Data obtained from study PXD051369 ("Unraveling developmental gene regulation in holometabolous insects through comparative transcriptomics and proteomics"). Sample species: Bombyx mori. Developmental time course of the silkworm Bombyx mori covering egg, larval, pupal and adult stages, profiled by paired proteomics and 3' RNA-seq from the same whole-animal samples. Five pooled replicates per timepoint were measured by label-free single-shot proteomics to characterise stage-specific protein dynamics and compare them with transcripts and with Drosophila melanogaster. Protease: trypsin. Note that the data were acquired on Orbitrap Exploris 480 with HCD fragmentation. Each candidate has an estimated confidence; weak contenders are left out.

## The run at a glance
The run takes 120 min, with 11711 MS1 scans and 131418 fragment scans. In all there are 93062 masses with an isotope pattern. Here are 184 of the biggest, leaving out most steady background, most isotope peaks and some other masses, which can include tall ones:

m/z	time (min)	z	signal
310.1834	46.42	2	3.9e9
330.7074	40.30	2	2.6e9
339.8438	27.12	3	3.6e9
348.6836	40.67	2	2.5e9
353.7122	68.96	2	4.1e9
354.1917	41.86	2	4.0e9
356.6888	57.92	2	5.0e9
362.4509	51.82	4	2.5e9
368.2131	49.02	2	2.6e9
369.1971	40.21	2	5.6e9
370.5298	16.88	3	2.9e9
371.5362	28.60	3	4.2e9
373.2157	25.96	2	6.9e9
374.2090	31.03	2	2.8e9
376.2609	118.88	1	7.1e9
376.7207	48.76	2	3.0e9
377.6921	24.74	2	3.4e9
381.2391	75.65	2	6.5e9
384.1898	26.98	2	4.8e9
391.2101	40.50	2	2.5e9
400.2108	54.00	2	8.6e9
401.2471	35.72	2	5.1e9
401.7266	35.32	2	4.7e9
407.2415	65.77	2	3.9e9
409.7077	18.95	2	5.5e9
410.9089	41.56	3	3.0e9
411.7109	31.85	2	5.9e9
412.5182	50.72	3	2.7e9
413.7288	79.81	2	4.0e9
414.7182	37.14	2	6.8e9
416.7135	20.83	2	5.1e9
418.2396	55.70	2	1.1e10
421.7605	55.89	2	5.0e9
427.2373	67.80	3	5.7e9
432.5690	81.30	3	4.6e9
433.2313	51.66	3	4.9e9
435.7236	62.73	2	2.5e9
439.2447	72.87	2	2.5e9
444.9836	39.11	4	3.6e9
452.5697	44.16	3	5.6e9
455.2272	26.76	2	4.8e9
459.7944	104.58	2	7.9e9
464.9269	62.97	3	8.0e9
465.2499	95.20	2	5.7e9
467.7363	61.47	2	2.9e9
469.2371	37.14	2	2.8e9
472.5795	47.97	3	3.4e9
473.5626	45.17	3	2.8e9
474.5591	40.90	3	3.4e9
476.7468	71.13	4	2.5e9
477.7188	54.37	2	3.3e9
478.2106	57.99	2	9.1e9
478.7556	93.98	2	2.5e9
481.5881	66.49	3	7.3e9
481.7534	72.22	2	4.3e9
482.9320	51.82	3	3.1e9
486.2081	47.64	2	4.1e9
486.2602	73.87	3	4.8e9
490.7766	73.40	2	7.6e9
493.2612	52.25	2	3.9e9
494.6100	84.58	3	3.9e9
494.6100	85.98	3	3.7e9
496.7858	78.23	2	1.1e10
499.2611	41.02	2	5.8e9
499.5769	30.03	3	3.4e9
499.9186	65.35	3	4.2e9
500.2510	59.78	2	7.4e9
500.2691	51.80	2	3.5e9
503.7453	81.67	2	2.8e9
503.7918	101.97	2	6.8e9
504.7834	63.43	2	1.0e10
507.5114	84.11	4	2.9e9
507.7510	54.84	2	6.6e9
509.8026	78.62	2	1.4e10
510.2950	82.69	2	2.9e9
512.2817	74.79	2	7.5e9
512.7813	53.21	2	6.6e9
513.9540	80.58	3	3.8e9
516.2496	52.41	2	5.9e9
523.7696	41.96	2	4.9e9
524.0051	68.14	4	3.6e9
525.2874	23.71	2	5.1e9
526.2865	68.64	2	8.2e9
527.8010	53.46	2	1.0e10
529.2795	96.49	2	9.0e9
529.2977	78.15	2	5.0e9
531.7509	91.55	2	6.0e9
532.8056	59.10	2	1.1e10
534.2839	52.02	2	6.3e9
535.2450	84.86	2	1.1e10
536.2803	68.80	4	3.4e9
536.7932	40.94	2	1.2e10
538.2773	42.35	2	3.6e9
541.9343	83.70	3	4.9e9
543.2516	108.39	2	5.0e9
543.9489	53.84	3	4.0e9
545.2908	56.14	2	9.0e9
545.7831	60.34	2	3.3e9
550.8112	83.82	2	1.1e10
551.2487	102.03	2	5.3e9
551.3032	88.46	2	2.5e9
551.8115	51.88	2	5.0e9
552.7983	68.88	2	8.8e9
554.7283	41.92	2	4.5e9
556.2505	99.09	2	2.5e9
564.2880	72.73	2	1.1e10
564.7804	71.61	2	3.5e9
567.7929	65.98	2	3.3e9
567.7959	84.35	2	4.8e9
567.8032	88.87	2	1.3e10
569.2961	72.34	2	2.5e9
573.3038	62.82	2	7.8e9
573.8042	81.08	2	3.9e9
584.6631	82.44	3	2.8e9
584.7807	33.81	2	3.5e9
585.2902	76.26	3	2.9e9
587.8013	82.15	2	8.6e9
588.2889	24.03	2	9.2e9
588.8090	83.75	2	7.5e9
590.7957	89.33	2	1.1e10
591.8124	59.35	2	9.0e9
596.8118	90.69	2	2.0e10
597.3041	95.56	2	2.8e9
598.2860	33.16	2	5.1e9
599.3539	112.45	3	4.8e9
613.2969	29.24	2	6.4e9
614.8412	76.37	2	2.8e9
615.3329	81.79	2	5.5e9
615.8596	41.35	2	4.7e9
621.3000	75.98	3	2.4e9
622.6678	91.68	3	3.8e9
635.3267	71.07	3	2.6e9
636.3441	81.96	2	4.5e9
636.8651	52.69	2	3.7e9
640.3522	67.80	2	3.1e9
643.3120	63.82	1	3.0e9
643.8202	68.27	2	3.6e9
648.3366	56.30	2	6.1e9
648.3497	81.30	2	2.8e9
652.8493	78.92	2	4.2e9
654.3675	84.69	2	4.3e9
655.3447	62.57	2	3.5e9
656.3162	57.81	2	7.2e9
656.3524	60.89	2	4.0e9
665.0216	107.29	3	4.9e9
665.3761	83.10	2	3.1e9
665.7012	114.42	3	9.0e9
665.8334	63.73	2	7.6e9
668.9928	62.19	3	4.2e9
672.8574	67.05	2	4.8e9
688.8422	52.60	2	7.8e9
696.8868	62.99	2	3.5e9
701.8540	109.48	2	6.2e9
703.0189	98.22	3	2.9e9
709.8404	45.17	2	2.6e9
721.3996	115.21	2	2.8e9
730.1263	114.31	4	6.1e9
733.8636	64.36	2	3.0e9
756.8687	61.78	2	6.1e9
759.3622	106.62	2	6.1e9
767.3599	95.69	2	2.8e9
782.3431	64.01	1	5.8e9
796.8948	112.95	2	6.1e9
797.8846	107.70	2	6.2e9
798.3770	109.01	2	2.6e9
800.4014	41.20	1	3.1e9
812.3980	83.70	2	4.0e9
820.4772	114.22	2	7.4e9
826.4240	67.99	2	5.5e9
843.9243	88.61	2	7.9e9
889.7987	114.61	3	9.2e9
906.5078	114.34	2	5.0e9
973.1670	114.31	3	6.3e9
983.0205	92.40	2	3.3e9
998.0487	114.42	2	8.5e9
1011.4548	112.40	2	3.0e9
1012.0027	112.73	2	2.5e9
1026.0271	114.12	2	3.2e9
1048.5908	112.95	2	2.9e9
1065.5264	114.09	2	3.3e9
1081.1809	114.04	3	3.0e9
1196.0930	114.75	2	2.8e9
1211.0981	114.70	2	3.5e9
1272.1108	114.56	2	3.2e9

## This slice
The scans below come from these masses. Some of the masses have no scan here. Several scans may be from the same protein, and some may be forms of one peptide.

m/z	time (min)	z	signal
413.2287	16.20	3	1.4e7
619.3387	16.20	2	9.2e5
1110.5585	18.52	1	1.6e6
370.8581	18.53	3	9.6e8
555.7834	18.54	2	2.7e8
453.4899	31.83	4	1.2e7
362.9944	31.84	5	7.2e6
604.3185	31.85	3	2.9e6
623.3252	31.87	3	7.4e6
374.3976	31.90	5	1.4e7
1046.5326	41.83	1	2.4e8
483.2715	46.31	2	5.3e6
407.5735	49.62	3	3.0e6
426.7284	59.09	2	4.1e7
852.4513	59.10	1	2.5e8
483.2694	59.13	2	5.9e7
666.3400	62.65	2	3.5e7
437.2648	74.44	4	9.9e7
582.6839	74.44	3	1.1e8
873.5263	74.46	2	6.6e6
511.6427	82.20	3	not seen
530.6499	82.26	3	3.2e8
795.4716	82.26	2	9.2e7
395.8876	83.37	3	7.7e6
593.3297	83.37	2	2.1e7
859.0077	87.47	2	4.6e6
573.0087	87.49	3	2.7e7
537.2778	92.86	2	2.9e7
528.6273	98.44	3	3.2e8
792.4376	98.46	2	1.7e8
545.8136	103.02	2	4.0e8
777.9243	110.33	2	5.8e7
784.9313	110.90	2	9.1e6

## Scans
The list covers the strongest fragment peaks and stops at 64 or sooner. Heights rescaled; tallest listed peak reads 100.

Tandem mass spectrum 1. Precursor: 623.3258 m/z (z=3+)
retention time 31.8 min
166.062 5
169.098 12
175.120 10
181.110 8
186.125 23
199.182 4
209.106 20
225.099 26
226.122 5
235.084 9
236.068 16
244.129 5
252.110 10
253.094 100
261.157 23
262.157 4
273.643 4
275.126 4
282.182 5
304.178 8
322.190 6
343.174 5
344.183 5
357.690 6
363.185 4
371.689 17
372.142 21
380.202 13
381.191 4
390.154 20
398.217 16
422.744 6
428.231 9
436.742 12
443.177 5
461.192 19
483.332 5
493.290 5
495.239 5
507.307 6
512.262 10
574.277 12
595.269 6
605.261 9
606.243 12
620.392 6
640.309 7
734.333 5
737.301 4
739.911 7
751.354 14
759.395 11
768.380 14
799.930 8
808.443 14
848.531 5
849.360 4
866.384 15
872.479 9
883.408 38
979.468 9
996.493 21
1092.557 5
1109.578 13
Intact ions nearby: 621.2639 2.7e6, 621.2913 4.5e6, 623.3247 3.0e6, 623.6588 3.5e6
Peak labels:
181.110 → int. HA-CO
209.106 → int. HA
225.099 → a2
235.084 → b2-H2O
244.129 → y2-NH3
252.110 → int. NH
253.094 → b2
261.157 → y2
275.126 → int. HH
322.190 → int. HAL
371.689 → b6-NH3 2+
372.142 → b3-H2O
380.202 → b6 2+
381.191 → y3-NH3
390.154 → b3
398.217 → y3
428.231 → b7-NH3 2+
436.742 → b7 2+
443.177 → b4-H2O
461.192 → b4
483.332 → int. ALK(+57.02)L
493.290 → b8 2+
495.239 → y4-NH3
507.307 → int. HALK(+57.02)
512.262 → y4
574.277 → b5
739.911 → y12 2+
751.354 → y6-NH3
759.395 → b6
768.380 → y6
799.930 → y13-NH3 2+
808.443 → y13 2+
866.384 → y7-NH3
872.479 → b7
883.408 → y7
979.468 → y8-NH3
996.493 → y8
1092.557 → y9-NH3
1109.578 → y9
Proposed sequence: DHHALK(+57.02)LIDQQNHNK
Assignment confidence: 0.90
Other candidates: nothing close
Source protein: Low molecular mass lipoprotein PBMHP-6 (P09334)

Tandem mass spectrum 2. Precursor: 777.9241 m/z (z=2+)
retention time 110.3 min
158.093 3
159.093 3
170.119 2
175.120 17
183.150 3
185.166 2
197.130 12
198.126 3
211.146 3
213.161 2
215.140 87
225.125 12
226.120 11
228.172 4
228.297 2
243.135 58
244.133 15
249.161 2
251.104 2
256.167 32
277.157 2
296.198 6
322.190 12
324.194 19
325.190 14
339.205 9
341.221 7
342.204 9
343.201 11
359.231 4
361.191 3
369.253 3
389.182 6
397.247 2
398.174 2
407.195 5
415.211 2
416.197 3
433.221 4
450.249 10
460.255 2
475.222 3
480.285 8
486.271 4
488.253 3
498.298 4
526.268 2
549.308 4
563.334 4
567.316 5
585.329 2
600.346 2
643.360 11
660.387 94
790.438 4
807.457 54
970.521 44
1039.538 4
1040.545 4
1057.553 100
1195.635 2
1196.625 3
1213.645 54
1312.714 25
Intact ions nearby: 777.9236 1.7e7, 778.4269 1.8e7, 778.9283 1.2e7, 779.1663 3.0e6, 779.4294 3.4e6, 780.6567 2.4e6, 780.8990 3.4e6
Peak labels:
158.093 → y1-NH3
175.120 → y1
183.150 → int. PI-CO
185.166 → int. IV-CO
211.146 → int. PI
213.161 → int. IV
215.140 → a2
225.125 → b2-H2O
226.120 → int. K(+27.99)S-H2O
228.172 → int. VK(+27.99)-CO
243.135 → b2
244.133 → int. K(+27.99)S
251.104 → int. SY
256.167 → int. VK(+27.99)
322.190 → y2
324.194 → b3-H2O
325.190 → int. VK(+27.99)S-H2O
339.205 → int. PIQ
342.204 → b3
343.201 → int. VK(+27.99)S
369.253 → int. IVK(+27.99)
389.182 → int. K(+27.99)SY-H2O
398.174 → int. SYF
407.195 → int. K(+27.99)SY
433.221 → y3-NH3
450.249 → y3
480.285 → b4-H2O
486.271 → int. FPIQ
488.253 → b8-NH3 2+
498.298 → b4
563.334 → y4
567.316 → b5-H2O
585.329 → b5
643.360 → y5-NH3
660.387 → y5
790.438 → y6-NH3
807.457 → y6
970.521 → y7
1039.538 → y8-H2O
1040.545 → y8-H2O M+1
1057.553 → y8
1195.635 → y9-H2O
1196.625 → y9-NH3
1213.645 → y9
1312.714 → y10
Proposed sequence: EIVK(+27.99)SYFPIQFR
Assignment confidence: 0.90
Other candidates: nothing close
Source protein: Low molecular mass lipoprotein PBMHP-6 (P09334)

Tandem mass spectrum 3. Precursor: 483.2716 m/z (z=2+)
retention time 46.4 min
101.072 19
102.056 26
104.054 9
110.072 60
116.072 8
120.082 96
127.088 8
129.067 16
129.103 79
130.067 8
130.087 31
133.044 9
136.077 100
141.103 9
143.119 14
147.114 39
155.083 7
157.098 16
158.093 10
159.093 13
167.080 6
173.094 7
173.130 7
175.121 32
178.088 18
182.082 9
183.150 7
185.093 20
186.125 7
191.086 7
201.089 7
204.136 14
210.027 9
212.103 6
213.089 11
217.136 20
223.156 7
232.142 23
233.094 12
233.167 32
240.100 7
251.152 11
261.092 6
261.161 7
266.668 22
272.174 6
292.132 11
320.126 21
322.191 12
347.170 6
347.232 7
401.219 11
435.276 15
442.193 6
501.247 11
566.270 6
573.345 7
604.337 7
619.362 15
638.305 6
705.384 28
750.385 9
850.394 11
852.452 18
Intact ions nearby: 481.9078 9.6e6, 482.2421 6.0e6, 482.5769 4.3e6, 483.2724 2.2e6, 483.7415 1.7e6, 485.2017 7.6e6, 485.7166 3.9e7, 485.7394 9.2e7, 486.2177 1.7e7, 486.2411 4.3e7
Peak labels:
101.072 → imm(Q)
102.056 → imm(E)
120.082 → imm(F)
129.103 → y1-H2O
130.087 → y1-NH3
147.114 → y1
233.167 → a2
261.161 → b2
347.232 → y3
604.337 → y5
705.384 → y6
852.452 → y7
Proposed sequence: IFTEQTVK
Assignment confidence: 0.98
Other candidates: nothing close
Source protein: Low molecular mass lipoprotein PBMHP-6 (P09334)

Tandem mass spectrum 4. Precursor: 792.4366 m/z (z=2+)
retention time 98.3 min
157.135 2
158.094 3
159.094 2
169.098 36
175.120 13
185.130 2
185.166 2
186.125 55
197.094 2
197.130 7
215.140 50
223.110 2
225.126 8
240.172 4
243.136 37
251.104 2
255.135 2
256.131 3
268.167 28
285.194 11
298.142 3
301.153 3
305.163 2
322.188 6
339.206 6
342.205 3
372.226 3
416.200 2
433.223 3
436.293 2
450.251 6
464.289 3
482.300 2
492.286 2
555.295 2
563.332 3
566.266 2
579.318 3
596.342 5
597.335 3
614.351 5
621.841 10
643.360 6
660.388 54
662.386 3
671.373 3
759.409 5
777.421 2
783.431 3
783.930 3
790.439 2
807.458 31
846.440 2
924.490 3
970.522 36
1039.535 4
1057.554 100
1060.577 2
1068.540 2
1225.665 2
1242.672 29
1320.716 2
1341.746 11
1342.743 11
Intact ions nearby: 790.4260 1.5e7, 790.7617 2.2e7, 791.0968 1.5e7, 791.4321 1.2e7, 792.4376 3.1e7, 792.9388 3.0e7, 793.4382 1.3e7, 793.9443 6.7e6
Relative to scan 2, this peptide measures about 29.03 Da heavier. Recurring here: scan 2's y1, y2, y3, y4, y5, y6, y7 and y8. Shifted by that mass: scan 2's b5 to 614.351, y9 to 1242.672, y10 to 1341.746.
Peak labels:
158.094 → y1-NH3
175.120 → y1
215.140 → a2
223.110 → int. SY-CO
225.126 → b2-H2O
243.136 → b2
251.104 → int. SY
285.194 → int. VK(+57.02)
305.163 → y2-NH3
322.188 → y2
339.206 → int. PIQ
342.205 → b3
372.226 → int. VK(+57.02)S
433.223 → y3-NH3
450.251 → y3
563.332 → y4
596.342 → b5-H2O
614.351 → b5
621.841 → y9 2+
643.360 → y5-NH3
660.388 → y5
671.373 → y10 2+
759.409 → b6-H2O
777.421 → b6
783.431 → precursor-H2O 2+
783.930 → precursor-NH3 2+
807.458 → y6
924.490 → b7
970.522 → y7
1039.535 → y8-H2O
1057.554 → y8
1242.672 → y9
1341.746 → y10
1342.743 → y10 M+1
Proposed sequence: EIVK(+57.02)SYFPIQFR
Assignment confidence: 0.90
Other candidates: nothing close
Source protein: Low molecular mass lipoprotein PBMHP-6 (P09334)

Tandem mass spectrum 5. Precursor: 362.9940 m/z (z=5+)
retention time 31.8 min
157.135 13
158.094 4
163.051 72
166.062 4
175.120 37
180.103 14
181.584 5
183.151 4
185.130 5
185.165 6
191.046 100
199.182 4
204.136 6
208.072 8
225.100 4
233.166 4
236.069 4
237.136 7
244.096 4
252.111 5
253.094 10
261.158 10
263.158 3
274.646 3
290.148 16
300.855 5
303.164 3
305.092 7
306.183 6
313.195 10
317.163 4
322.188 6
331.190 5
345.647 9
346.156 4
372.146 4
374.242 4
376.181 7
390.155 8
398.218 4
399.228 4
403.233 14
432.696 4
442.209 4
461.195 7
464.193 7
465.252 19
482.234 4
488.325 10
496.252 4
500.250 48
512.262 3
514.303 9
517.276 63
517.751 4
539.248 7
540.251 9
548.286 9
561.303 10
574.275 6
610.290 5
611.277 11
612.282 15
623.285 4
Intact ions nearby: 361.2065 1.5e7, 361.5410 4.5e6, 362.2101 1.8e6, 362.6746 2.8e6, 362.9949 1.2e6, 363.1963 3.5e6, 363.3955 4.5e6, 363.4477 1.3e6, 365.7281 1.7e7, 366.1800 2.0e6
Compared with scan 1, this peptide measures about 57.02 Da lighter. Recurring here: that scan's b2, b3, b4, b5, y2, y3 and y4.
Peak labels:
225.100 → a2
253.094 → b2
261.158 → y2
372.146 → b3-H2O
376.181 → y6-NH3 2+
390.155 → b3
398.218 → y3
399.228 → b7-H2O 2+
442.209 → y7 2+
461.195 → b4
512.262 → y4
574.275 → b5
623.285 → y5-NH3
Proposed sequence: DHHALKLIDQQNHNK
Assignment confidence: 0.90
Other candidates: nothing close
Source protein: Low molecular mass lipoprotein PBMHP-6 (P09334)

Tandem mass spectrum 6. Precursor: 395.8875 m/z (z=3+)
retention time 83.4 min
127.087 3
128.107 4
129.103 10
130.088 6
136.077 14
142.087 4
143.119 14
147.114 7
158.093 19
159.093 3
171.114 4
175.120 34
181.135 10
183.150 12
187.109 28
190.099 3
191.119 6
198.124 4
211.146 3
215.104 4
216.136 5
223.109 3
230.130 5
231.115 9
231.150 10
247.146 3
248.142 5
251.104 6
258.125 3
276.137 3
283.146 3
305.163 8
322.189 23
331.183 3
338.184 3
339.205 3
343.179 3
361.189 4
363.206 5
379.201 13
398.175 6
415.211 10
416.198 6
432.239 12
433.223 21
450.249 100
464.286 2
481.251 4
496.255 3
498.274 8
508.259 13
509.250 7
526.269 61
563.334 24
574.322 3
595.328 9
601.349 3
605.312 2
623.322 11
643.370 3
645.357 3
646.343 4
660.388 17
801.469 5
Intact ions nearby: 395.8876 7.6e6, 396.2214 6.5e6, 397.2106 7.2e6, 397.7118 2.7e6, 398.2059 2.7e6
Relative to scan 4, this peptide measures about 398.22 Da lighter. Shared peaks include that scan's y1, y2, y3, y4 and y5. Shifted by that mass: scan 4's b5 to 216.136 (b2 here), b6 to 379.201 (b3 here), b7 to 526.269 (b4 here).
Peak labels:
136.077 → imm(Y)
158.093 → y1-NH3
175.120 → y1
183.150 → int. PI-CO
198.124 → b2-H2O
211.146 → int. PI
216.136 → b2
223.109 → int. SY-CO
248.142 → int. QF-CO
251.104 → int. SY
276.137 → int. QF
305.163 → y2-NH3
322.189 → y2
339.205 → int. PIQ
361.189 → b3-H2O
379.201 → b3
398.175 → int. SYF
432.239 → y3-H2O
433.223 → y3-NH3
450.249 → y3
498.274 → a4
508.259 → b4-H2O
526.269 → b4
563.334 → y4
595.328 → a5
605.312 → b5-H2O
623.322 → b5
660.388 → y5
Proposed sequence: KSYFPIQFR
Assignment confidence: 0.99
Other candidates: nothing close
Source protein: Low molecular mass lipoprotein PBMHP-6 (P09334)

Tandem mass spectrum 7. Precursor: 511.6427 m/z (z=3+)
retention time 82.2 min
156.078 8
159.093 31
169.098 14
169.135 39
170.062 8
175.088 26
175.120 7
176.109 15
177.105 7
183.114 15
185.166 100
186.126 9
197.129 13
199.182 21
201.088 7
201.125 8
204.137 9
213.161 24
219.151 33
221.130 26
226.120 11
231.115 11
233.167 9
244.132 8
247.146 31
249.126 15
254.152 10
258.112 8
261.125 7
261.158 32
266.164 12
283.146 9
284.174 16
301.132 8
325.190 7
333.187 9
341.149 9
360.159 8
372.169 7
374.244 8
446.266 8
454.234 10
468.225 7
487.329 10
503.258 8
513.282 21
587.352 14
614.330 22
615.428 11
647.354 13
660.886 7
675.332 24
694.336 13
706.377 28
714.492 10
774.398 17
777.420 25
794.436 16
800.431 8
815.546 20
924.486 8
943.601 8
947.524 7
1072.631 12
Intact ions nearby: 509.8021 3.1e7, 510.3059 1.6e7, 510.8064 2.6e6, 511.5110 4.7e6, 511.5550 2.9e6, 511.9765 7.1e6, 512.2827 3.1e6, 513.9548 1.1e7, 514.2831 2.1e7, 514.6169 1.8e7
Peak labels:
185.166 → a2
213.161 → b2
244.132 → y2-NH3
261.158 → y2
374.244 → y3
487.329 → y4
587.352 → y10 2+
615.428 → y5
660.886 → y11 2+
714.492 → y6
815.546 → y7
943.601 → y8
Proposed sequence: VIFTEQTVKLINK
Assignment confidence: 0.99
Other candidates: nothing close
Source protein: Low molecular mass lipoprotein PBMHP-6 (P09334)

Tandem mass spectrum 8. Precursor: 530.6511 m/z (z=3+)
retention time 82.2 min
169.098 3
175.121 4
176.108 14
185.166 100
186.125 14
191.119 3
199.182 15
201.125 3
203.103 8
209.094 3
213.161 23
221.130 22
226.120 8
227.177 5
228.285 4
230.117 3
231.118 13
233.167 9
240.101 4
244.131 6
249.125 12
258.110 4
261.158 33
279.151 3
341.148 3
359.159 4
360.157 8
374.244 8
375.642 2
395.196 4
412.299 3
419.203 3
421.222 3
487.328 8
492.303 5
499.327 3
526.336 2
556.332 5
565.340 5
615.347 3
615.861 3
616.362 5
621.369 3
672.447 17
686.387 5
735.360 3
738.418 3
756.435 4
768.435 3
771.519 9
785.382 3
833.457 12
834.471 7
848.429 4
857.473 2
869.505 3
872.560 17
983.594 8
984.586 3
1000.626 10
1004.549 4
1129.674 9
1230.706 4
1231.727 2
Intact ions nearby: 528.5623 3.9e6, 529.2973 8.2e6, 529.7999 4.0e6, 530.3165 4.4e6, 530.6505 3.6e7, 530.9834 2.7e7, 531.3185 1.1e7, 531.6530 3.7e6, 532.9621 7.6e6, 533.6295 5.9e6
Relative to scan 7, this peptide measures about 57.03 Da heavier. Recurring here: scan 7's b2, y2, y3 and y4. Moved by the same mass, divided by the ion's charge: scan 7's y5 to 672.447, y6 to 771.519, y7 to 872.560, y8 to 1000.626, y10 2+ to 615.861.
Peak labels:
185.166 → a2
199.182 → int. LI-CO
201.125 → int. TV
213.161 → b2
221.130 → int. FT-CO
227.177 → int. LI
230.117 → int. QT
240.101 → int. EQ-H2O
244.131 → y2-NH3
249.125 → int. FT
258.110 → int. EQ
261.158 → y2
341.148 → int. TEQ-H2O
359.159 → int. TEQ
374.244 → y3
412.299 → int. K(+57.02)LI
487.328 → y4
492.303 → y8-NH3 2+
499.327 → int. TVK(+57.02)L
556.332 → y9-H2O 2+
565.340 → y9 2+
615.861 → y10 2+
672.447 → y5
771.519 → y6
872.560 → y7
983.594 → y8-NH3
1000.626 → y8
1129.674 → y9
1230.706 → y10
Proposed sequence: VIFTEQTVK(+57.02)LINK
Assignment confidence: 0.90
Other candidates: nothing close
Source protein: Low molecular mass lipoprotein PBMHP-6 (P09334)

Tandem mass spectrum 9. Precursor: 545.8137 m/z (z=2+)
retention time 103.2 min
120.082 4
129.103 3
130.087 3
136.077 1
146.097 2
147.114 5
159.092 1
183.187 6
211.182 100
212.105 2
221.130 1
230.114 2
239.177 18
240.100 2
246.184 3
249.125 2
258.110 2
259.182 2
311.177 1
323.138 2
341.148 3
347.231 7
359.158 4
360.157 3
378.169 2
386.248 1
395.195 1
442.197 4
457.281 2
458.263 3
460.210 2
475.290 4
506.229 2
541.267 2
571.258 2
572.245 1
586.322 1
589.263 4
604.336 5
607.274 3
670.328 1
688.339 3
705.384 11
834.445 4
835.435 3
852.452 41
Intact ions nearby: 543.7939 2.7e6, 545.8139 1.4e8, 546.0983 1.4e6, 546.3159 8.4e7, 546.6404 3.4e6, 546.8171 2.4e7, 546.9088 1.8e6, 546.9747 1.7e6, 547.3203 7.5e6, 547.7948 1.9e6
Against scan 3, this peptide measures about 125.08 Da heavier. The peaks in common include that scan's y1, y3, y5, y6 and y7. Shifted by that mass: that scan's b2 to 386.248 (b3 here).
Peak labels:
120.082 → imm(F)
129.103 → y1-H2O
130.087 → y1-NH3
147.114 → y1
211.182 → a2
212.105 → int. QT-H2O
221.130 → int. FT-CO
230.114 → int. QT
239.177 → b2
240.100 → int. EQ-H2O
246.184 → y2
249.125 → int. FT
258.110 → int. EQ
341.148 → int. TEQ-H2O
347.231 → y3
359.158 → int. TEQ
360.157 → int. FTE-H2O
378.169 → int. FTE
386.248 → b3
457.281 → y4-H2O
458.263 → y4-NH3
460.210 → int. TEQT
475.290 → y4
506.229 → int. FTEQ
586.322 → y5-H2O
604.336 → y5
705.384 → y6
834.445 → y7-H2O
835.435 → y7-NH3
852.452 → y7
Proposed sequence: (+26.02)-VIFTEQTVK
Assignment confidence: 0.80
Other candidates: nothing close
Source protein: Low molecular mass lipoprotein PBMHP-6 (P09334), if the peptide is right

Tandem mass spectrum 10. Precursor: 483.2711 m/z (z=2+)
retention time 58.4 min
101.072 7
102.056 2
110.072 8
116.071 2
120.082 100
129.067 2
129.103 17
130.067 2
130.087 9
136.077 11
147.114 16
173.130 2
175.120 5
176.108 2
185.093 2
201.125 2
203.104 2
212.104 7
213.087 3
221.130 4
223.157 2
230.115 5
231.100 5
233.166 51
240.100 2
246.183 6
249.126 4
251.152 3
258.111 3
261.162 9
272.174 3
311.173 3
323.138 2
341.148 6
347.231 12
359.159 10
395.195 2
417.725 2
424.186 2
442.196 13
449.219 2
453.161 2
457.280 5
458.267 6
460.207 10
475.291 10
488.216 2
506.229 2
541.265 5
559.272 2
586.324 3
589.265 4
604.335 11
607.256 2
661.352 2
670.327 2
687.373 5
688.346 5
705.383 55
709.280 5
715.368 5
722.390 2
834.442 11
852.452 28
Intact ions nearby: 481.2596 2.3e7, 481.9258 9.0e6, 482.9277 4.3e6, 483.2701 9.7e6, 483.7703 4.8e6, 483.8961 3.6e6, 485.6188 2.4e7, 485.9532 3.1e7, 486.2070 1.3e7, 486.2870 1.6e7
The same precursor as scan 3, but 12 min later. The peaks in common include scan 3's b2, y1, y3, y5, y6 and y7.
Peak labels:
101.072 → imm(Q)
102.056 → imm(E)
120.082 → imm(F)
129.103 → y1-H2O
130.087 → y1-NH3
147.114 → y1
173.130 → int. TV-CO
201.125 → int. TV
203.104 → int. TE-CO
212.104 → int. QT-H2O
213.087 → int. TE-H2O
221.130 → int. FT-CO
230.115 → int. QT
231.100 → int. TE
233.166 → a2
240.100 → int. EQ-H2O
246.183 → y2
249.126 → int. FT
258.111 → int. EQ
261.162 → b2
341.148 → int. TEQ-H2O
347.231 → y3
359.159 → int. TEQ
417.725 → y7-H2O 2+
457.280 → y4-H2O
458.267 → y4-NH3
460.207 → int. TEQT
475.291 → y4
506.229 → int. FTEQ
586.324 → y5-H2O
604.335 → y5
687.373 → y6-H2O
705.383 → y6
834.442 → y7-H2O
852.452 → y7
Proposed sequence: IFTEQTVK
Assignment confidence: 0.99
Other candidates: nothing close
Source protein: Low molecular mass lipoprotein PBMHP-6 (P09334)

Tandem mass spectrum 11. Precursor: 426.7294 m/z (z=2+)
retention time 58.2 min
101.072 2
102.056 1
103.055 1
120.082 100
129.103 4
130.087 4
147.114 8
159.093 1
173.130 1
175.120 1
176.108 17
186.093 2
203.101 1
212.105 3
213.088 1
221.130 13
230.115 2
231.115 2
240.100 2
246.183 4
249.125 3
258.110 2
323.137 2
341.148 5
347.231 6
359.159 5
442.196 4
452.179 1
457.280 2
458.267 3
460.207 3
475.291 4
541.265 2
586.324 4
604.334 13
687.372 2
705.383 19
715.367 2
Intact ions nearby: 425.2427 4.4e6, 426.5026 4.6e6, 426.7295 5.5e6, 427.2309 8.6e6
Relative to scan 10, the neutral mass is about 113.08 Da lighter. The peaks in common include that scan's y1, y2, y3, y4, y5 and y6.
Peak labels:
101.072 → imm(Q)
102.056 → imm(E)
120.082 → imm(F)
129.103 → y1-H2O
130.087 → y1-NH3
147.114 → y1
212.105 → int. QT-H2O
221.130 → a2
230.115 → int. QT
231.115 → b2-H2O
240.100 → int. EQ-H2O
246.183 → y2
249.125 → b2
258.110 → int. EQ
341.148 → int. TEQ-H2O
347.231 → y3
359.159 → int. TEQ
457.280 → y4-H2O
458.267 → y4-NH3
460.207 → int. TEQT
475.291 → y4
586.324 → y5-H2O
604.334 → y5
687.372 → y6-H2O
705.383 → y6
Proposed sequence: FTEQTVK
Assignment confidence: 0.99
Other candidates: nothing close
Source protein: Low molecular mass lipoprotein PBMHP-6 (P09334)

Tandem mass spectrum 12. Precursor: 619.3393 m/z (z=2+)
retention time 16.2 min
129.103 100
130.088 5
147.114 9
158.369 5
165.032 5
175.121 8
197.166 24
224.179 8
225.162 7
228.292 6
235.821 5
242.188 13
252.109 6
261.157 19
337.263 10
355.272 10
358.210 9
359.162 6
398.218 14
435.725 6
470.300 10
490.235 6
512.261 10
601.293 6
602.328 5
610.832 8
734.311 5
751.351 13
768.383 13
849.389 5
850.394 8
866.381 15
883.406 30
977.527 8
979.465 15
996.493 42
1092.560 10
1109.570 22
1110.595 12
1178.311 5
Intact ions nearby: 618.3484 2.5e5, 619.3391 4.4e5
Compared with scan 5, this peptide measures about 573.27 Da lighter. The peaks in common include that scan's y2, y3 and y4.
Peak labels:
129.103 → y1-H2O
130.088 → y1-NH3
147.114 → y1
224.179 → b2-H2O
225.162 → b2-NH3
242.188 → b2
252.109 → int. NH
261.157 → y2
337.263 → b3-H2O
355.272 → b3
398.218 → y3
470.300 → b4
490.235 → y8-NH3 2+
512.261 → y4
610.832 → precursor-NH3 2+
751.351 → y6-NH3
768.383 → y6
866.381 → y7-NH3
883.406 → y7
977.527 → b8
979.465 → y8-NH3
996.493 → y8
1092.560 → y9-NH3
1109.570 → y9
Proposed sequence: KLIDQQNHNK
Assignment confidence: 0.99
Other candidates: nothing close
Source protein: Low molecular mass lipoprotein PBMHP-6 (P09334)

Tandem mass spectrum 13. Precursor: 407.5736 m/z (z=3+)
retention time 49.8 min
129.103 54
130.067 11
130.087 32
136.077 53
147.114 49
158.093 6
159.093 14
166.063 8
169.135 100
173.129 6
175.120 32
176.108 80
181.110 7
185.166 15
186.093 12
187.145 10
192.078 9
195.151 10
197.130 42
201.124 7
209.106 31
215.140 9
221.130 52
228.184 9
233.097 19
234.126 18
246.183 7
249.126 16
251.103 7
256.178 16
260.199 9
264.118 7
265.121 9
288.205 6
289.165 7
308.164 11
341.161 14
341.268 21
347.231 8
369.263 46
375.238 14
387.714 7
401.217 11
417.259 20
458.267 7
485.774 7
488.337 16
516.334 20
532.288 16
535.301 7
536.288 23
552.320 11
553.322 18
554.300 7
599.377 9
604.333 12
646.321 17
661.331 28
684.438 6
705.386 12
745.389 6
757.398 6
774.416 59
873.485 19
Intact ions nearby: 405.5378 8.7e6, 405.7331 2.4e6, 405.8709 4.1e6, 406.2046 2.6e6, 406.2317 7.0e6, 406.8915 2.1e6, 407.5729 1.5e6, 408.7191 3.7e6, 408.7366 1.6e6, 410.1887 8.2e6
Relative to scan 3, the neutral mass is about 255.17 Da heavier. The peaks in common include that scan's y1, y3, y5 and y6. Shifted by that mass: scan 3's b2 to 516.334 (b4 here).
Peak labels:
129.103 → y1-H2O
130.087 → y1-NH3
147.114 → y1
228.184 → a2
246.183 → y2
256.178 → b2
341.268 → a3
347.231 → y3
369.263 → b3
458.267 → y4-NH3
488.337 → a4
516.334 → b4
604.333 → y5
705.386 → y6
Proposed sequence: RVIFTEQTVK
Assignment confidence: 0.99
Other candidates: nothing close
Source protein: Low molecular mass lipoprotein PBMHP-6 (P09334)

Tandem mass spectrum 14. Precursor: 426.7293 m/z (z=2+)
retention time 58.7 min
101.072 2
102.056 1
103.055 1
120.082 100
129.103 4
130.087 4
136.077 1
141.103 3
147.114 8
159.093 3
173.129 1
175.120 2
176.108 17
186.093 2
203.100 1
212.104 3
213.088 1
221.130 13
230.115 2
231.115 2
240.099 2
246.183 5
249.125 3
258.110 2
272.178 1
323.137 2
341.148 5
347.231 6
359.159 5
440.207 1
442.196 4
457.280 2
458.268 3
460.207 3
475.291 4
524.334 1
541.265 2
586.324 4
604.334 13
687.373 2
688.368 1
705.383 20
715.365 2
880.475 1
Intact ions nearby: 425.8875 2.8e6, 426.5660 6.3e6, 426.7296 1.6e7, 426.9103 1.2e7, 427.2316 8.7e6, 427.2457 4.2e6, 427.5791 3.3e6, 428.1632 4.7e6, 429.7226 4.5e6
Same precursor as scan 11. Shared peaks include that scan's b2, y1, y2, y3, y4, y5 and y6.
Peak labels:
101.072 → imm(Q)
102.056 → imm(E)
120.082 → imm(F)
129.103 → y1-H2O
130.087 → y1-NH3
147.114 → y1
212.104 → int. QT-H2O
221.130 → a2
230.115 → int. QT
231.115 → b2-H2O
240.099 → int. EQ-H2O
246.183 → y2
249.125 → b2
258.110 → int. EQ
341.148 → int. TEQ-H2O
347.231 → y3
359.159 → int. TEQ
457.280 → y4-H2O
458.268 → y4-NH3
460.207 → int. TEQT
475.291 → y4
586.324 → y5-H2O
604.334 → y5
687.373 → y6-H2O
705.383 → y6
Proposed sequence: FTEQTVK
Assignment confidence: 0.99
Other candidates: nothing close
Source protein: Low molecular mass lipoprotein PBMHP-6 (P09334)

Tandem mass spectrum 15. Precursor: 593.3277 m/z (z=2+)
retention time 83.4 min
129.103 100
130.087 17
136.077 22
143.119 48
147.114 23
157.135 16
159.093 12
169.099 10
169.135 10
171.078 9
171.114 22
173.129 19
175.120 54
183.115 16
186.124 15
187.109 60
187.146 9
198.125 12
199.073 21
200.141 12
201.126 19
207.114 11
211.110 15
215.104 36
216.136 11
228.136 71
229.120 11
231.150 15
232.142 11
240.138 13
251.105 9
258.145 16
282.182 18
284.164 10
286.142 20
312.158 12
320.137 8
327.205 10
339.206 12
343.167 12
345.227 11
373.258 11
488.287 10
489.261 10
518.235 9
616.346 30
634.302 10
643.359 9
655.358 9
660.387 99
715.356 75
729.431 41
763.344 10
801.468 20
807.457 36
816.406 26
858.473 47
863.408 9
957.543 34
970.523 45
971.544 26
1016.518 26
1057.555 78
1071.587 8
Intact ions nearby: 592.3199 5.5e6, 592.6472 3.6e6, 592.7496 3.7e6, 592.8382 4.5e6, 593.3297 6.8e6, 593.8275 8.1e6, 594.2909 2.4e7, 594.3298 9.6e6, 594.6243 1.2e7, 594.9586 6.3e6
Same neutral mass as scan 6, at another charge and at about the same time. The peaks in common include scan 6's b2, y1 and y5.
Peak labels:
136.077 → imm(Y)
175.120 → y1
198.125 → b2-H2O
216.136 → b2
339.206 → int. PIQ
643.359 → y5-NH3
660.387 → y5
807.457 → y6
970.523 → y7
1057.555 → y8
Proposed sequence: KSYFPIQFR
Assignment confidence: 0.99
Other candidates: nothing close
Source protein: Low molecular mass lipoprotein PBMHP-6 (P09334)

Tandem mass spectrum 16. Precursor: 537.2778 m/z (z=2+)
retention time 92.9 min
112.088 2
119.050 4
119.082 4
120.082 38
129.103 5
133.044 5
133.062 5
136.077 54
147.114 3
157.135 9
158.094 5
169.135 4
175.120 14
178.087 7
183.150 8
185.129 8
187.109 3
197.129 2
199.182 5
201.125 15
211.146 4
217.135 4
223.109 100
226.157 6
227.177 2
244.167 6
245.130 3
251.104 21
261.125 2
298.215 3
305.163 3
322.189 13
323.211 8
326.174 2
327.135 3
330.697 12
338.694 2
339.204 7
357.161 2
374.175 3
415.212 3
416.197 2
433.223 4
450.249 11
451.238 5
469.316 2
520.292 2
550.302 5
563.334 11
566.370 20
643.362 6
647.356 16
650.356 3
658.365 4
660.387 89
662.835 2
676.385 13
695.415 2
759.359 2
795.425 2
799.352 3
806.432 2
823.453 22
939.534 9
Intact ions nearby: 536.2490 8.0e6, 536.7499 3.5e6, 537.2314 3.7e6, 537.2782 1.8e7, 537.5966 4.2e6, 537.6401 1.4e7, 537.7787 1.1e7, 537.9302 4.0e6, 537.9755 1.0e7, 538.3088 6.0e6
Peak labels:
112.088 → imm(R-NH3)
120.082 → imm(F)
136.077 → imm(Y)
158.094 → y1-NH3
175.120 → y1
223.109 → a2
251.104 → b2
261.125 → int. FP(+15.99)
305.163 → y2-NH3
322.189 → y2
338.694 → y5 2+
433.223 → y3-NH3
450.249 → y3
563.334 → y4
676.385 → y5
806.432 → y6-NH3
823.453 → y6
Proposed sequence: SYFP(+15.99)IQFR
Assignment confidence: 0.40
Other candidates: nothing close
Source protein: Low molecular mass lipoprotein PBMHP-6 (P09334), if the peptide is right

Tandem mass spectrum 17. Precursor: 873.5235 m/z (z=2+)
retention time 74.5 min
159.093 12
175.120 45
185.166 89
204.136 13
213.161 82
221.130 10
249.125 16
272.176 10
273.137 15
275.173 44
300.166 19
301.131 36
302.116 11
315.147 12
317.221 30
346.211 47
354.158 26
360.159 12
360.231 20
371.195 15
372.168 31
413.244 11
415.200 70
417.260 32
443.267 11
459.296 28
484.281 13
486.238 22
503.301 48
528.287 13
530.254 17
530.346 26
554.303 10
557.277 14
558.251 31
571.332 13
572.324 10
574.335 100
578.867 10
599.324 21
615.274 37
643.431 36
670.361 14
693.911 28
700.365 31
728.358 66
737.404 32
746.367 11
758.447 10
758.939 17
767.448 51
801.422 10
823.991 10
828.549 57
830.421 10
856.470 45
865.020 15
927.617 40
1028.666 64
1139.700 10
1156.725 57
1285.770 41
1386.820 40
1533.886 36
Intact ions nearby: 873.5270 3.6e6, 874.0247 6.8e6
Relative to scan 8, the neutral mass is about 156.10 Da heavier. The peaks in common include that scan's b2. Moved by the same mass: that scan's y2 to 417.260 (y3 here), y3 to 530.346 (y4 here), y4 to 643.431 (y5 here), y5 to 828.549 (y6 here), y6 to 927.617 (y7 here).
Peak labels:
175.120 → y1
185.166 → a2
213.161 → b2
221.130 → int. FT-CO
249.125 → int. FT
360.231 → b3
417.260 → y3
443.267 → b4-H2O
530.346 → y4
578.867 → y9 2+
643.431 → y5
693.911 → y11 2+
700.365 → b6-H2O
758.447 → y12-H2O 2+
758.939 → y12-NH3 2+
767.448 → y12 2+
801.422 → b7-H2O
823.991 → y13 2+
828.549 → y6
927.617 → y7
1028.666 → y8
1139.700 → y9-NH3
1156.725 → y9
1285.770 → y10
1386.820 → y11
1533.886 → y12
Proposed sequence: VIFTEQTVK(+57.02)LINKR
Assignment confidence: 0.90
Other candidates: nothing close
Source protein: Low molecular mass lipoprotein PBMHP-6 (P09334)

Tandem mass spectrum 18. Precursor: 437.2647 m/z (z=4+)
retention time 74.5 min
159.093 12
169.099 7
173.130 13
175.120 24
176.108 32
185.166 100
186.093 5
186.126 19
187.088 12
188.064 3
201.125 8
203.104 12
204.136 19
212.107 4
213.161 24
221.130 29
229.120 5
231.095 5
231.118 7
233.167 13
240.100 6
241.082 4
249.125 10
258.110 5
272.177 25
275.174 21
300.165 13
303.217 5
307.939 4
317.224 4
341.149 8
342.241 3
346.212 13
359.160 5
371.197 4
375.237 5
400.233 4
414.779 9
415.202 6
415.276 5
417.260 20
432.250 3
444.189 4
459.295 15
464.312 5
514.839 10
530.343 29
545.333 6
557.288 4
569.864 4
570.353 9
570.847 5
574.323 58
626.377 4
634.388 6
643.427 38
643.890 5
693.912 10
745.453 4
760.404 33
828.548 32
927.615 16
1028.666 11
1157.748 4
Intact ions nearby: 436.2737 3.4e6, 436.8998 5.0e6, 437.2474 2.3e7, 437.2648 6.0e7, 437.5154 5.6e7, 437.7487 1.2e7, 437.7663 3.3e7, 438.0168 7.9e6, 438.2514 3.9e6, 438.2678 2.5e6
Same neutral mass as scan 17, in a different charge state and at about the same time. The peaks in common include scan 17's y1, y3, y4, y5, y6, y7, y8 and y11 2+.
Peak labels:
173.130 → int. TV-CO
175.120 → y1
185.166 → a2
201.125 → int. TV
213.161 → b2
221.130 → int. FT-CO
240.100 → int. EQ-H2O
249.125 → int. FT
258.110 → int. EQ
303.217 → y2
341.149 → int. TEQ-H2O
359.160 → int. TEQ
400.233 → y3-NH3
414.779 → y6 2+
417.260 → y3
464.312 → y7 2+
514.839 → y8 2+
530.343 → y4
569.864 → y9-H2O 2+
570.353 → y9-NH3 2+
634.388 → y10-H2O 2+
643.427 → y5
693.912 → y11 2+
828.548 → y6
927.615 → y7
1028.666 → y8
Proposed sequence: VIFTEQTVK(+57.02)LINKR
Assignment confidence: 0.90
Other candidates: nothing close
Source protein: Low molecular mass lipoprotein PBMHP-6 (P09334)

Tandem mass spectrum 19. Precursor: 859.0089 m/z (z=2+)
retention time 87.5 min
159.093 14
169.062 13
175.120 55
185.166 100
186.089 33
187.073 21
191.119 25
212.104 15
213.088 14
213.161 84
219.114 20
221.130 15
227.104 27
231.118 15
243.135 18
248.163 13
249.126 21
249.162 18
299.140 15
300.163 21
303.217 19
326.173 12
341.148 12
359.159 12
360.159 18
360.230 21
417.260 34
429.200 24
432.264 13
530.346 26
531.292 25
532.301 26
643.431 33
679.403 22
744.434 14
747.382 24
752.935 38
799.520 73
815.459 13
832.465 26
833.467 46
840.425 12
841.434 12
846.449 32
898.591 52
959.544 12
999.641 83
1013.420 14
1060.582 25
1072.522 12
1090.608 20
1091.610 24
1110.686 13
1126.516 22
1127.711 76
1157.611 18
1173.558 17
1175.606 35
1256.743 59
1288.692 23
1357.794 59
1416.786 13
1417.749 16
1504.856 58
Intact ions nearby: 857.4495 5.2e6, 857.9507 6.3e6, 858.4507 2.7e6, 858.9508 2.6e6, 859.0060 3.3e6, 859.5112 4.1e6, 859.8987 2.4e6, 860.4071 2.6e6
Relative to scan 18, the neutral mass is about 29.03 Da lighter. The peaks in common include scan 18's b2, y1, y2, y3, y4 and y5. Shifted by that mass, divided by the ion's charge: that scan's y6 to 799.520, y7 to 898.591, y8 to 999.641, y11 2+ to 679.403.
Peak labels:
175.120 → y1
185.166 → a2
213.161 → b2
221.130 → int. FT-CO
249.126 → int. FT
303.217 → y2
341.148 → int. TEQ-H2O
359.159 → int. TEQ
360.230 → b3
417.260 → y3
530.346 → y4
643.431 → y5
679.403 → y11 2+
752.935 → y12 2+
799.520 → y6
898.591 → y7
999.641 → y8
1127.711 → y9
1256.743 → y10
1357.794 → y11
1504.856 → y12
Proposed sequence: VIFTEQTVK(+27.99)LINKR
Assignment confidence: 0.90
Other candidates: nothing close
Source protein: Low molecular mass lipoprotein PBMHP-6 (P09334)

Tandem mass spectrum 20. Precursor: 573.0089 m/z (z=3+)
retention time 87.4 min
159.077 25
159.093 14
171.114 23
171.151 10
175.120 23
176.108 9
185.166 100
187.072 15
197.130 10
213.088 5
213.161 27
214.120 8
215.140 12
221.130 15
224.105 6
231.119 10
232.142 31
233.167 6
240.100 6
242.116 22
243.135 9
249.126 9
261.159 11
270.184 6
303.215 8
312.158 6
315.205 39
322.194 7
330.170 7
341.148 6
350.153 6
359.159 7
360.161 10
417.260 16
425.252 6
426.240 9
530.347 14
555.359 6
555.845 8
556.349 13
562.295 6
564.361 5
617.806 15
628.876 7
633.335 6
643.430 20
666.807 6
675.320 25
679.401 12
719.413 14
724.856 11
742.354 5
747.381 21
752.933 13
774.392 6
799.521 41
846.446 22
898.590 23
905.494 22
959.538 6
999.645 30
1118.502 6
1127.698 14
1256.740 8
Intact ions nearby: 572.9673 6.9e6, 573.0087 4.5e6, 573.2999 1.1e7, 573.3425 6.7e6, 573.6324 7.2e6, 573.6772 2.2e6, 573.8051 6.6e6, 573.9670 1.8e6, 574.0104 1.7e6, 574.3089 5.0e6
Same neutral mass as scan 19, in a different charge state and at about the same time. Recurring here: scan 19's y5, y6, y7, y8, y9, y10, y11 2+ and y12 2+.
Peak labels:
175.120 → y1
185.166 → a2
213.161 → b2
303.215 → y2
341.148 → int. TEQ-H2O
359.159 → int. TEQ
417.260 → y3
530.347 → y4
555.845 → y9-NH3 2+
628.876 → y10 2+
643.430 → y5
679.401 → y11 2+
752.933 → y12 2+
799.521 → y6
898.590 → y7
999.645 → y8
1127.698 → y9
1256.740 → y10
Proposed sequence: VIFTEQTVK(+27.99)LINKR
Assignment confidence: 0.90
Other candidates: nothing close
Source protein: Low molecular mass lipoprotein PBMHP-6 (P09334)

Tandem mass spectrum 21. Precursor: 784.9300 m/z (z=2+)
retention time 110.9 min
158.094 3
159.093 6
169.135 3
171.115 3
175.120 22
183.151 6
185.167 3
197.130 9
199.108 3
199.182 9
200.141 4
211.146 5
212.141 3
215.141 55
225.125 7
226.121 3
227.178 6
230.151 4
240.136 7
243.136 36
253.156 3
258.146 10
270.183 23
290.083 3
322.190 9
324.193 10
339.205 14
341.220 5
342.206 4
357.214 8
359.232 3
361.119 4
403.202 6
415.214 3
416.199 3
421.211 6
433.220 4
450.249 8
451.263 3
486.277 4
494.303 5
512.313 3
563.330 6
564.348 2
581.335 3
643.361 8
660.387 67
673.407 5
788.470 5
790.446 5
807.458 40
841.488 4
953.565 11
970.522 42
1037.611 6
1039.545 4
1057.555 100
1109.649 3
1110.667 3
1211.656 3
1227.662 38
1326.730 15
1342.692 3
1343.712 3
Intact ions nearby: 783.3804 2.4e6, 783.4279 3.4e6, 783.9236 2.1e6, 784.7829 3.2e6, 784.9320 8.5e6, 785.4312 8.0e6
Against scan 4, this peptide measures about 15.01 Da lighter. Shared peaks include scan 4's y1, y2, y3, y4, y5, y6, y7 and y8. Moved by the same mass: that scan's y9 to 1227.662, y10 to 1326.730.
Peak labels:
158.094 → y1-NH3
175.120 → y1
183.151 → int. PI-CO
211.146 → int. PI
215.141 → a2
225.125 → b2-H2O
230.151 → int. K(+42.01)S-CO
240.136 → int. K(+42.01)S-H2O
243.136 → b2
258.146 → int. K(+42.01)S
270.183 → int. VK(+42.01)
322.190 → y2
324.193 → b3-H2O
339.205 → int. PIQ
342.206 → b3
357.214 → int. VK(+42.01)S
403.202 → int. K(+42.01)SY-H2O
421.211 → int. K(+42.01)SY
433.220 → y3-NH3
450.249 → y3
486.277 → int. FPIQ
494.303 → b4-H2O
512.313 → b4
563.330 → y4
581.335 → b5-H2O
643.361 → y5-NH3
660.387 → y5
807.458 → y6
970.522 → y7
1039.545 → y8-H2O
1057.555 → y8
1227.662 → y9
1326.730 → y10
Proposed sequence: EIVK(+42.01)SYFPIQFR
Assignment confidence: 0.90
Other candidates: nothing close
Source protein: Low molecular mass lipoprotein PBMHP-6 (P09334)

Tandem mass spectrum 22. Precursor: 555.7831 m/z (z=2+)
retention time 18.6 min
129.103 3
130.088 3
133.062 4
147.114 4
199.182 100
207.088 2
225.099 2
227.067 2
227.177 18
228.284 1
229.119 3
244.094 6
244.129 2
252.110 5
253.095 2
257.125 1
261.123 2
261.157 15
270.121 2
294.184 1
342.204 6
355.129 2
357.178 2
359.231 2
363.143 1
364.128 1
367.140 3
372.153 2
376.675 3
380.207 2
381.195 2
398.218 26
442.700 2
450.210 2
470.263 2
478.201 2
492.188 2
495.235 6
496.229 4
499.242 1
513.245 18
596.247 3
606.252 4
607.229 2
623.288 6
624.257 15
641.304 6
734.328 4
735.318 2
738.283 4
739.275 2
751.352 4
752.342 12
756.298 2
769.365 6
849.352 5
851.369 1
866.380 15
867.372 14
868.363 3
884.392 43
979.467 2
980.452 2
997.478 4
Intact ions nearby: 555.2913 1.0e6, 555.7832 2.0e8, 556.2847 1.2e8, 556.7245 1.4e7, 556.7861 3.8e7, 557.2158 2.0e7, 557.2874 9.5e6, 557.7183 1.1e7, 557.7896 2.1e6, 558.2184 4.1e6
Against scan 12, this peptide measures about 127.11 Da lighter. The peaks in common include that scan's y1, y2 and y3.
Peak labels:
129.103 → y1-H2O
130.088 → y1-NH3
147.114 → y1
199.182 → a2
225.099 → int. N(+0.98)H-CO
227.177 → b2
229.119 → int. ID
244.094 → int. DQ
244.129 → y2-NH3
252.110 → int. HN
253.095 → int. N(+0.98)H
257.125 → y4 2+
261.157 → y2
342.204 → b3
357.178 → int. IDQ
367.140 → int. N(+0.98)HN
372.153 → int. DQQ
376.675 → y6-NH3 2+
380.207 → y3-H2O
381.195 → y3-NH3
398.218 → y3
442.700 → y7 2+
470.263 → b4
495.235 → y4-H2O
499.242 → y8 2+
513.245 → y4
641.304 → y5
752.342 → y6-NH3
769.365 → y6
866.380 → y7-H2O
867.372 → y7-NH3
884.392 → y7
979.467 → y8-H2O
980.452 → y8-NH3
997.478 → y8
Proposed sequence: LIDQQN(+0.98)HNK
Assignment confidence: 0.98
Other candidates: nothing close
Source protein: Low molecular mass lipoprotein PBMHP-6 (P09334)

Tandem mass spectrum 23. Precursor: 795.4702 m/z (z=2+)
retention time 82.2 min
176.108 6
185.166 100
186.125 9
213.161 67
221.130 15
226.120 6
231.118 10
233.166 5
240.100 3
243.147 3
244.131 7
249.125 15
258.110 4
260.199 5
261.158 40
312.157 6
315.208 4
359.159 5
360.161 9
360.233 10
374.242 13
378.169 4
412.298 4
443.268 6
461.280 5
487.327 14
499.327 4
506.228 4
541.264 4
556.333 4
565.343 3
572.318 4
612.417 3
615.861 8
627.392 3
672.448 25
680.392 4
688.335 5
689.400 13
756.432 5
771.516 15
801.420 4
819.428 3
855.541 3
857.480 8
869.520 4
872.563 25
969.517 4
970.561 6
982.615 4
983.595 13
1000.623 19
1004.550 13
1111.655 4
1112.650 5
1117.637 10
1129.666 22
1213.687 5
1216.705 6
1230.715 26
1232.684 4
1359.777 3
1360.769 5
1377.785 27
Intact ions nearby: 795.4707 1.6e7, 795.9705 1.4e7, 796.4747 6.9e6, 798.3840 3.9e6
The same neutral mass as scan 8, at another charge and at about the same time. Shared peaks include scan 8's y5, y6, y7, y8, y9, y9 2+, y10 and y10 2+.
Peak labels:
185.166 → a2
213.161 → b2
221.130 → int. FT-CO
240.100 → int. EQ-H2O
243.147 → y2-H2O
244.131 → y2-NH3
249.125 → int. FT
258.110 → int. EQ
261.158 → y2
359.159 → int. TEQ
360.161 → int. FTE-H2O
360.233 → b3
374.242 → y3
378.169 → int. FTE
412.298 → int. K(+57.02)LI
443.268 → b4-H2O
461.280 → b4
487.327 → y4
499.327 → int. TVK(+57.02)L
506.228 → int. FTEQ
556.333 → y9-H2O 2+
565.343 → y9 2+
572.318 → b5-H2O
615.861 → y10 2+
672.448 → y5
680.392 → y11-H2O 2+
689.400 → y11 2+
771.516 → y6
801.420 → b7-H2O
819.428 → b7
855.541 → y7-NH3
872.563 → y7
982.615 → y8-H2O
983.595 → y8-NH3
1000.623 → y8
1111.655 → y9-H2O
1112.650 → y9-NH3
1129.666 → y9
1213.687 → y10-NH3
1216.705 → b10
1230.715 → y10
1359.777 → y11-H2O
1360.769 → y11-NH3
1377.785 → y11
Proposed sequence: VIFTEQTVK(+57.02)LINK
Assignment confidence: 0.90
Other candidates: nothing close
Source protein: Low molecular mass lipoprotein PBMHP-6 (P09334)

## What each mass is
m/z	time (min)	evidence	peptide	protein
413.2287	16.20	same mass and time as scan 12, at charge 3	KLIDQQNHNK	Low molecular mass lipoprotein PBMHP-6 (P09334)
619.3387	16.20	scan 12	KLIDQQNHNK	Low molecular mass lipoprotein PBMHP-6 (P09334)
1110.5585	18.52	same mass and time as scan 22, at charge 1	LIDQQN(+0.98)HNK	Low molecular mass lipoprotein PBMHP-6 (P09334)
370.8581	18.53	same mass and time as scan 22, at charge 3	LIDQQN(+0.98)HNK	Low molecular mass lipoprotein PBMHP-6 (P09334)
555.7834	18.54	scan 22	LIDQQN(+0.98)HNK	Low molecular mass lipoprotein PBMHP-6 (P09334)
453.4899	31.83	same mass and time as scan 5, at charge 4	DHHALKLIDQQNHNK	Low molecular mass lipoprotein PBMHP-6 (P09334)
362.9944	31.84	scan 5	DHHALKLIDQQNHNK	Low molecular mass lipoprotein PBMHP-6 (P09334)
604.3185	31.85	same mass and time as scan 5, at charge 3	DHHALKLIDQQNHNK	Low molecular mass lipoprotein PBMHP-6 (P09334)
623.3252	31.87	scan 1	DHHALK(+57.02)LIDQQNHNK	Low molecular mass lipoprotein PBMHP-6 (P09334)
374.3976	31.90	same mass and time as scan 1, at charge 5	DHHALK(+57.02)LIDQQNHNK	Low molecular mass lipoprotein PBMHP-6 (P09334)
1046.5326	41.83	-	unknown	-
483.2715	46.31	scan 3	IFTEQTVK	Low molecular mass lipoprotein PBMHP-6 (P09334)
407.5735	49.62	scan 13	RVIFTEQTVK	Low molecular mass lipoprotein PBMHP-6 (P09334)
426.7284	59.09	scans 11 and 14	FTEQTVK	Low molecular mass lipoprotein PBMHP-6 (P09334)
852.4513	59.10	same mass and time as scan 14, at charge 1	FTEQTVK	Low molecular mass lipoprotein PBMHP-6 (P09334)
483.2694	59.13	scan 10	IFTEQTVK	Low molecular mass lipoprotein PBMHP-6 (P09334)
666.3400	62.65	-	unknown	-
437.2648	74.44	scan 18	VIFTEQTVK(+57.02)LINKR	Low molecular mass lipoprotein PBMHP-6 (P09334)
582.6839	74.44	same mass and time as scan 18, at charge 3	VIFTEQTVK(+57.02)LINKR	Low molecular mass lipoprotein PBMHP-6 (P09334)
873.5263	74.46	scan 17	VIFTEQTVK(+57.02)LINKR	Low molecular mass lipoprotein PBMHP-6 (P09334)
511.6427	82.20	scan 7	VIFTEQTVKLINK	Low molecular mass lipoprotein PBMHP-6 (P09334)
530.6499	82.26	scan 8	VIFTEQTVK(+57.02)LINK	Low molecular mass lipoprotein PBMHP-6 (P09334)
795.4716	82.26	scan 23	VIFTEQTVK(+57.02)LINK	Low molecular mass lipoprotein PBMHP-6 (P09334)
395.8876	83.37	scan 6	KSYFPIQFR	Low molecular mass lipoprotein PBMHP-6 (P09334)
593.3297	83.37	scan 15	KSYFPIQFR	Low molecular mass lipoprotein PBMHP-6 (P09334)
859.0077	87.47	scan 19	VIFTEQTVK(+27.99)LINKR	Low molecular mass lipoprotein PBMHP-6 (P09334)
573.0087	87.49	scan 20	VIFTEQTVK(+27.99)LINKR	Low molecular mass lipoprotein PBMHP-6 (P09334)
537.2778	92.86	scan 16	SYFP(+15.99)IQFR (only a guess)	Low molecular mass lipoprotein PBMHP-6 (P09334), if the peptide is right
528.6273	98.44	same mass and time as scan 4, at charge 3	EIVK(+57.02)SYFPIQFR	Low molecular mass lipoprotein PBMHP-6 (P09334)
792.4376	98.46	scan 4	EIVK(+57.02)SYFPIQFR	Low molecular mass lipoprotein PBMHP-6 (P09334)
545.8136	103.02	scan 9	(+26.02)-VIFTEQTVK (uncertain)	Low molecular mass lipoprotein PBMHP-6 (P09334), if the peptide is right
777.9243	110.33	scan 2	EIVK(+27.99)SYFPIQFR	Low molecular mass lipoprotein PBMHP-6 (P09334)
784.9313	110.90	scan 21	EIVK(+42.01)SYFPIQFR	Low molecular mass lipoprotein PBMHP-6 (P09334)

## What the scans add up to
- Scans 1, 2, 3, 4, 5, 6, 7, 8, 10, 11, 12, 13, 14, 15, 17, 18, 19, 20, 21, 22 and 23: 10 peptides of Low molecular mass lipoprotein PBMHP-6 (P09334). These scans cover residues 90-130 of its 256 residues. Scans 9 and 16 may belong here too.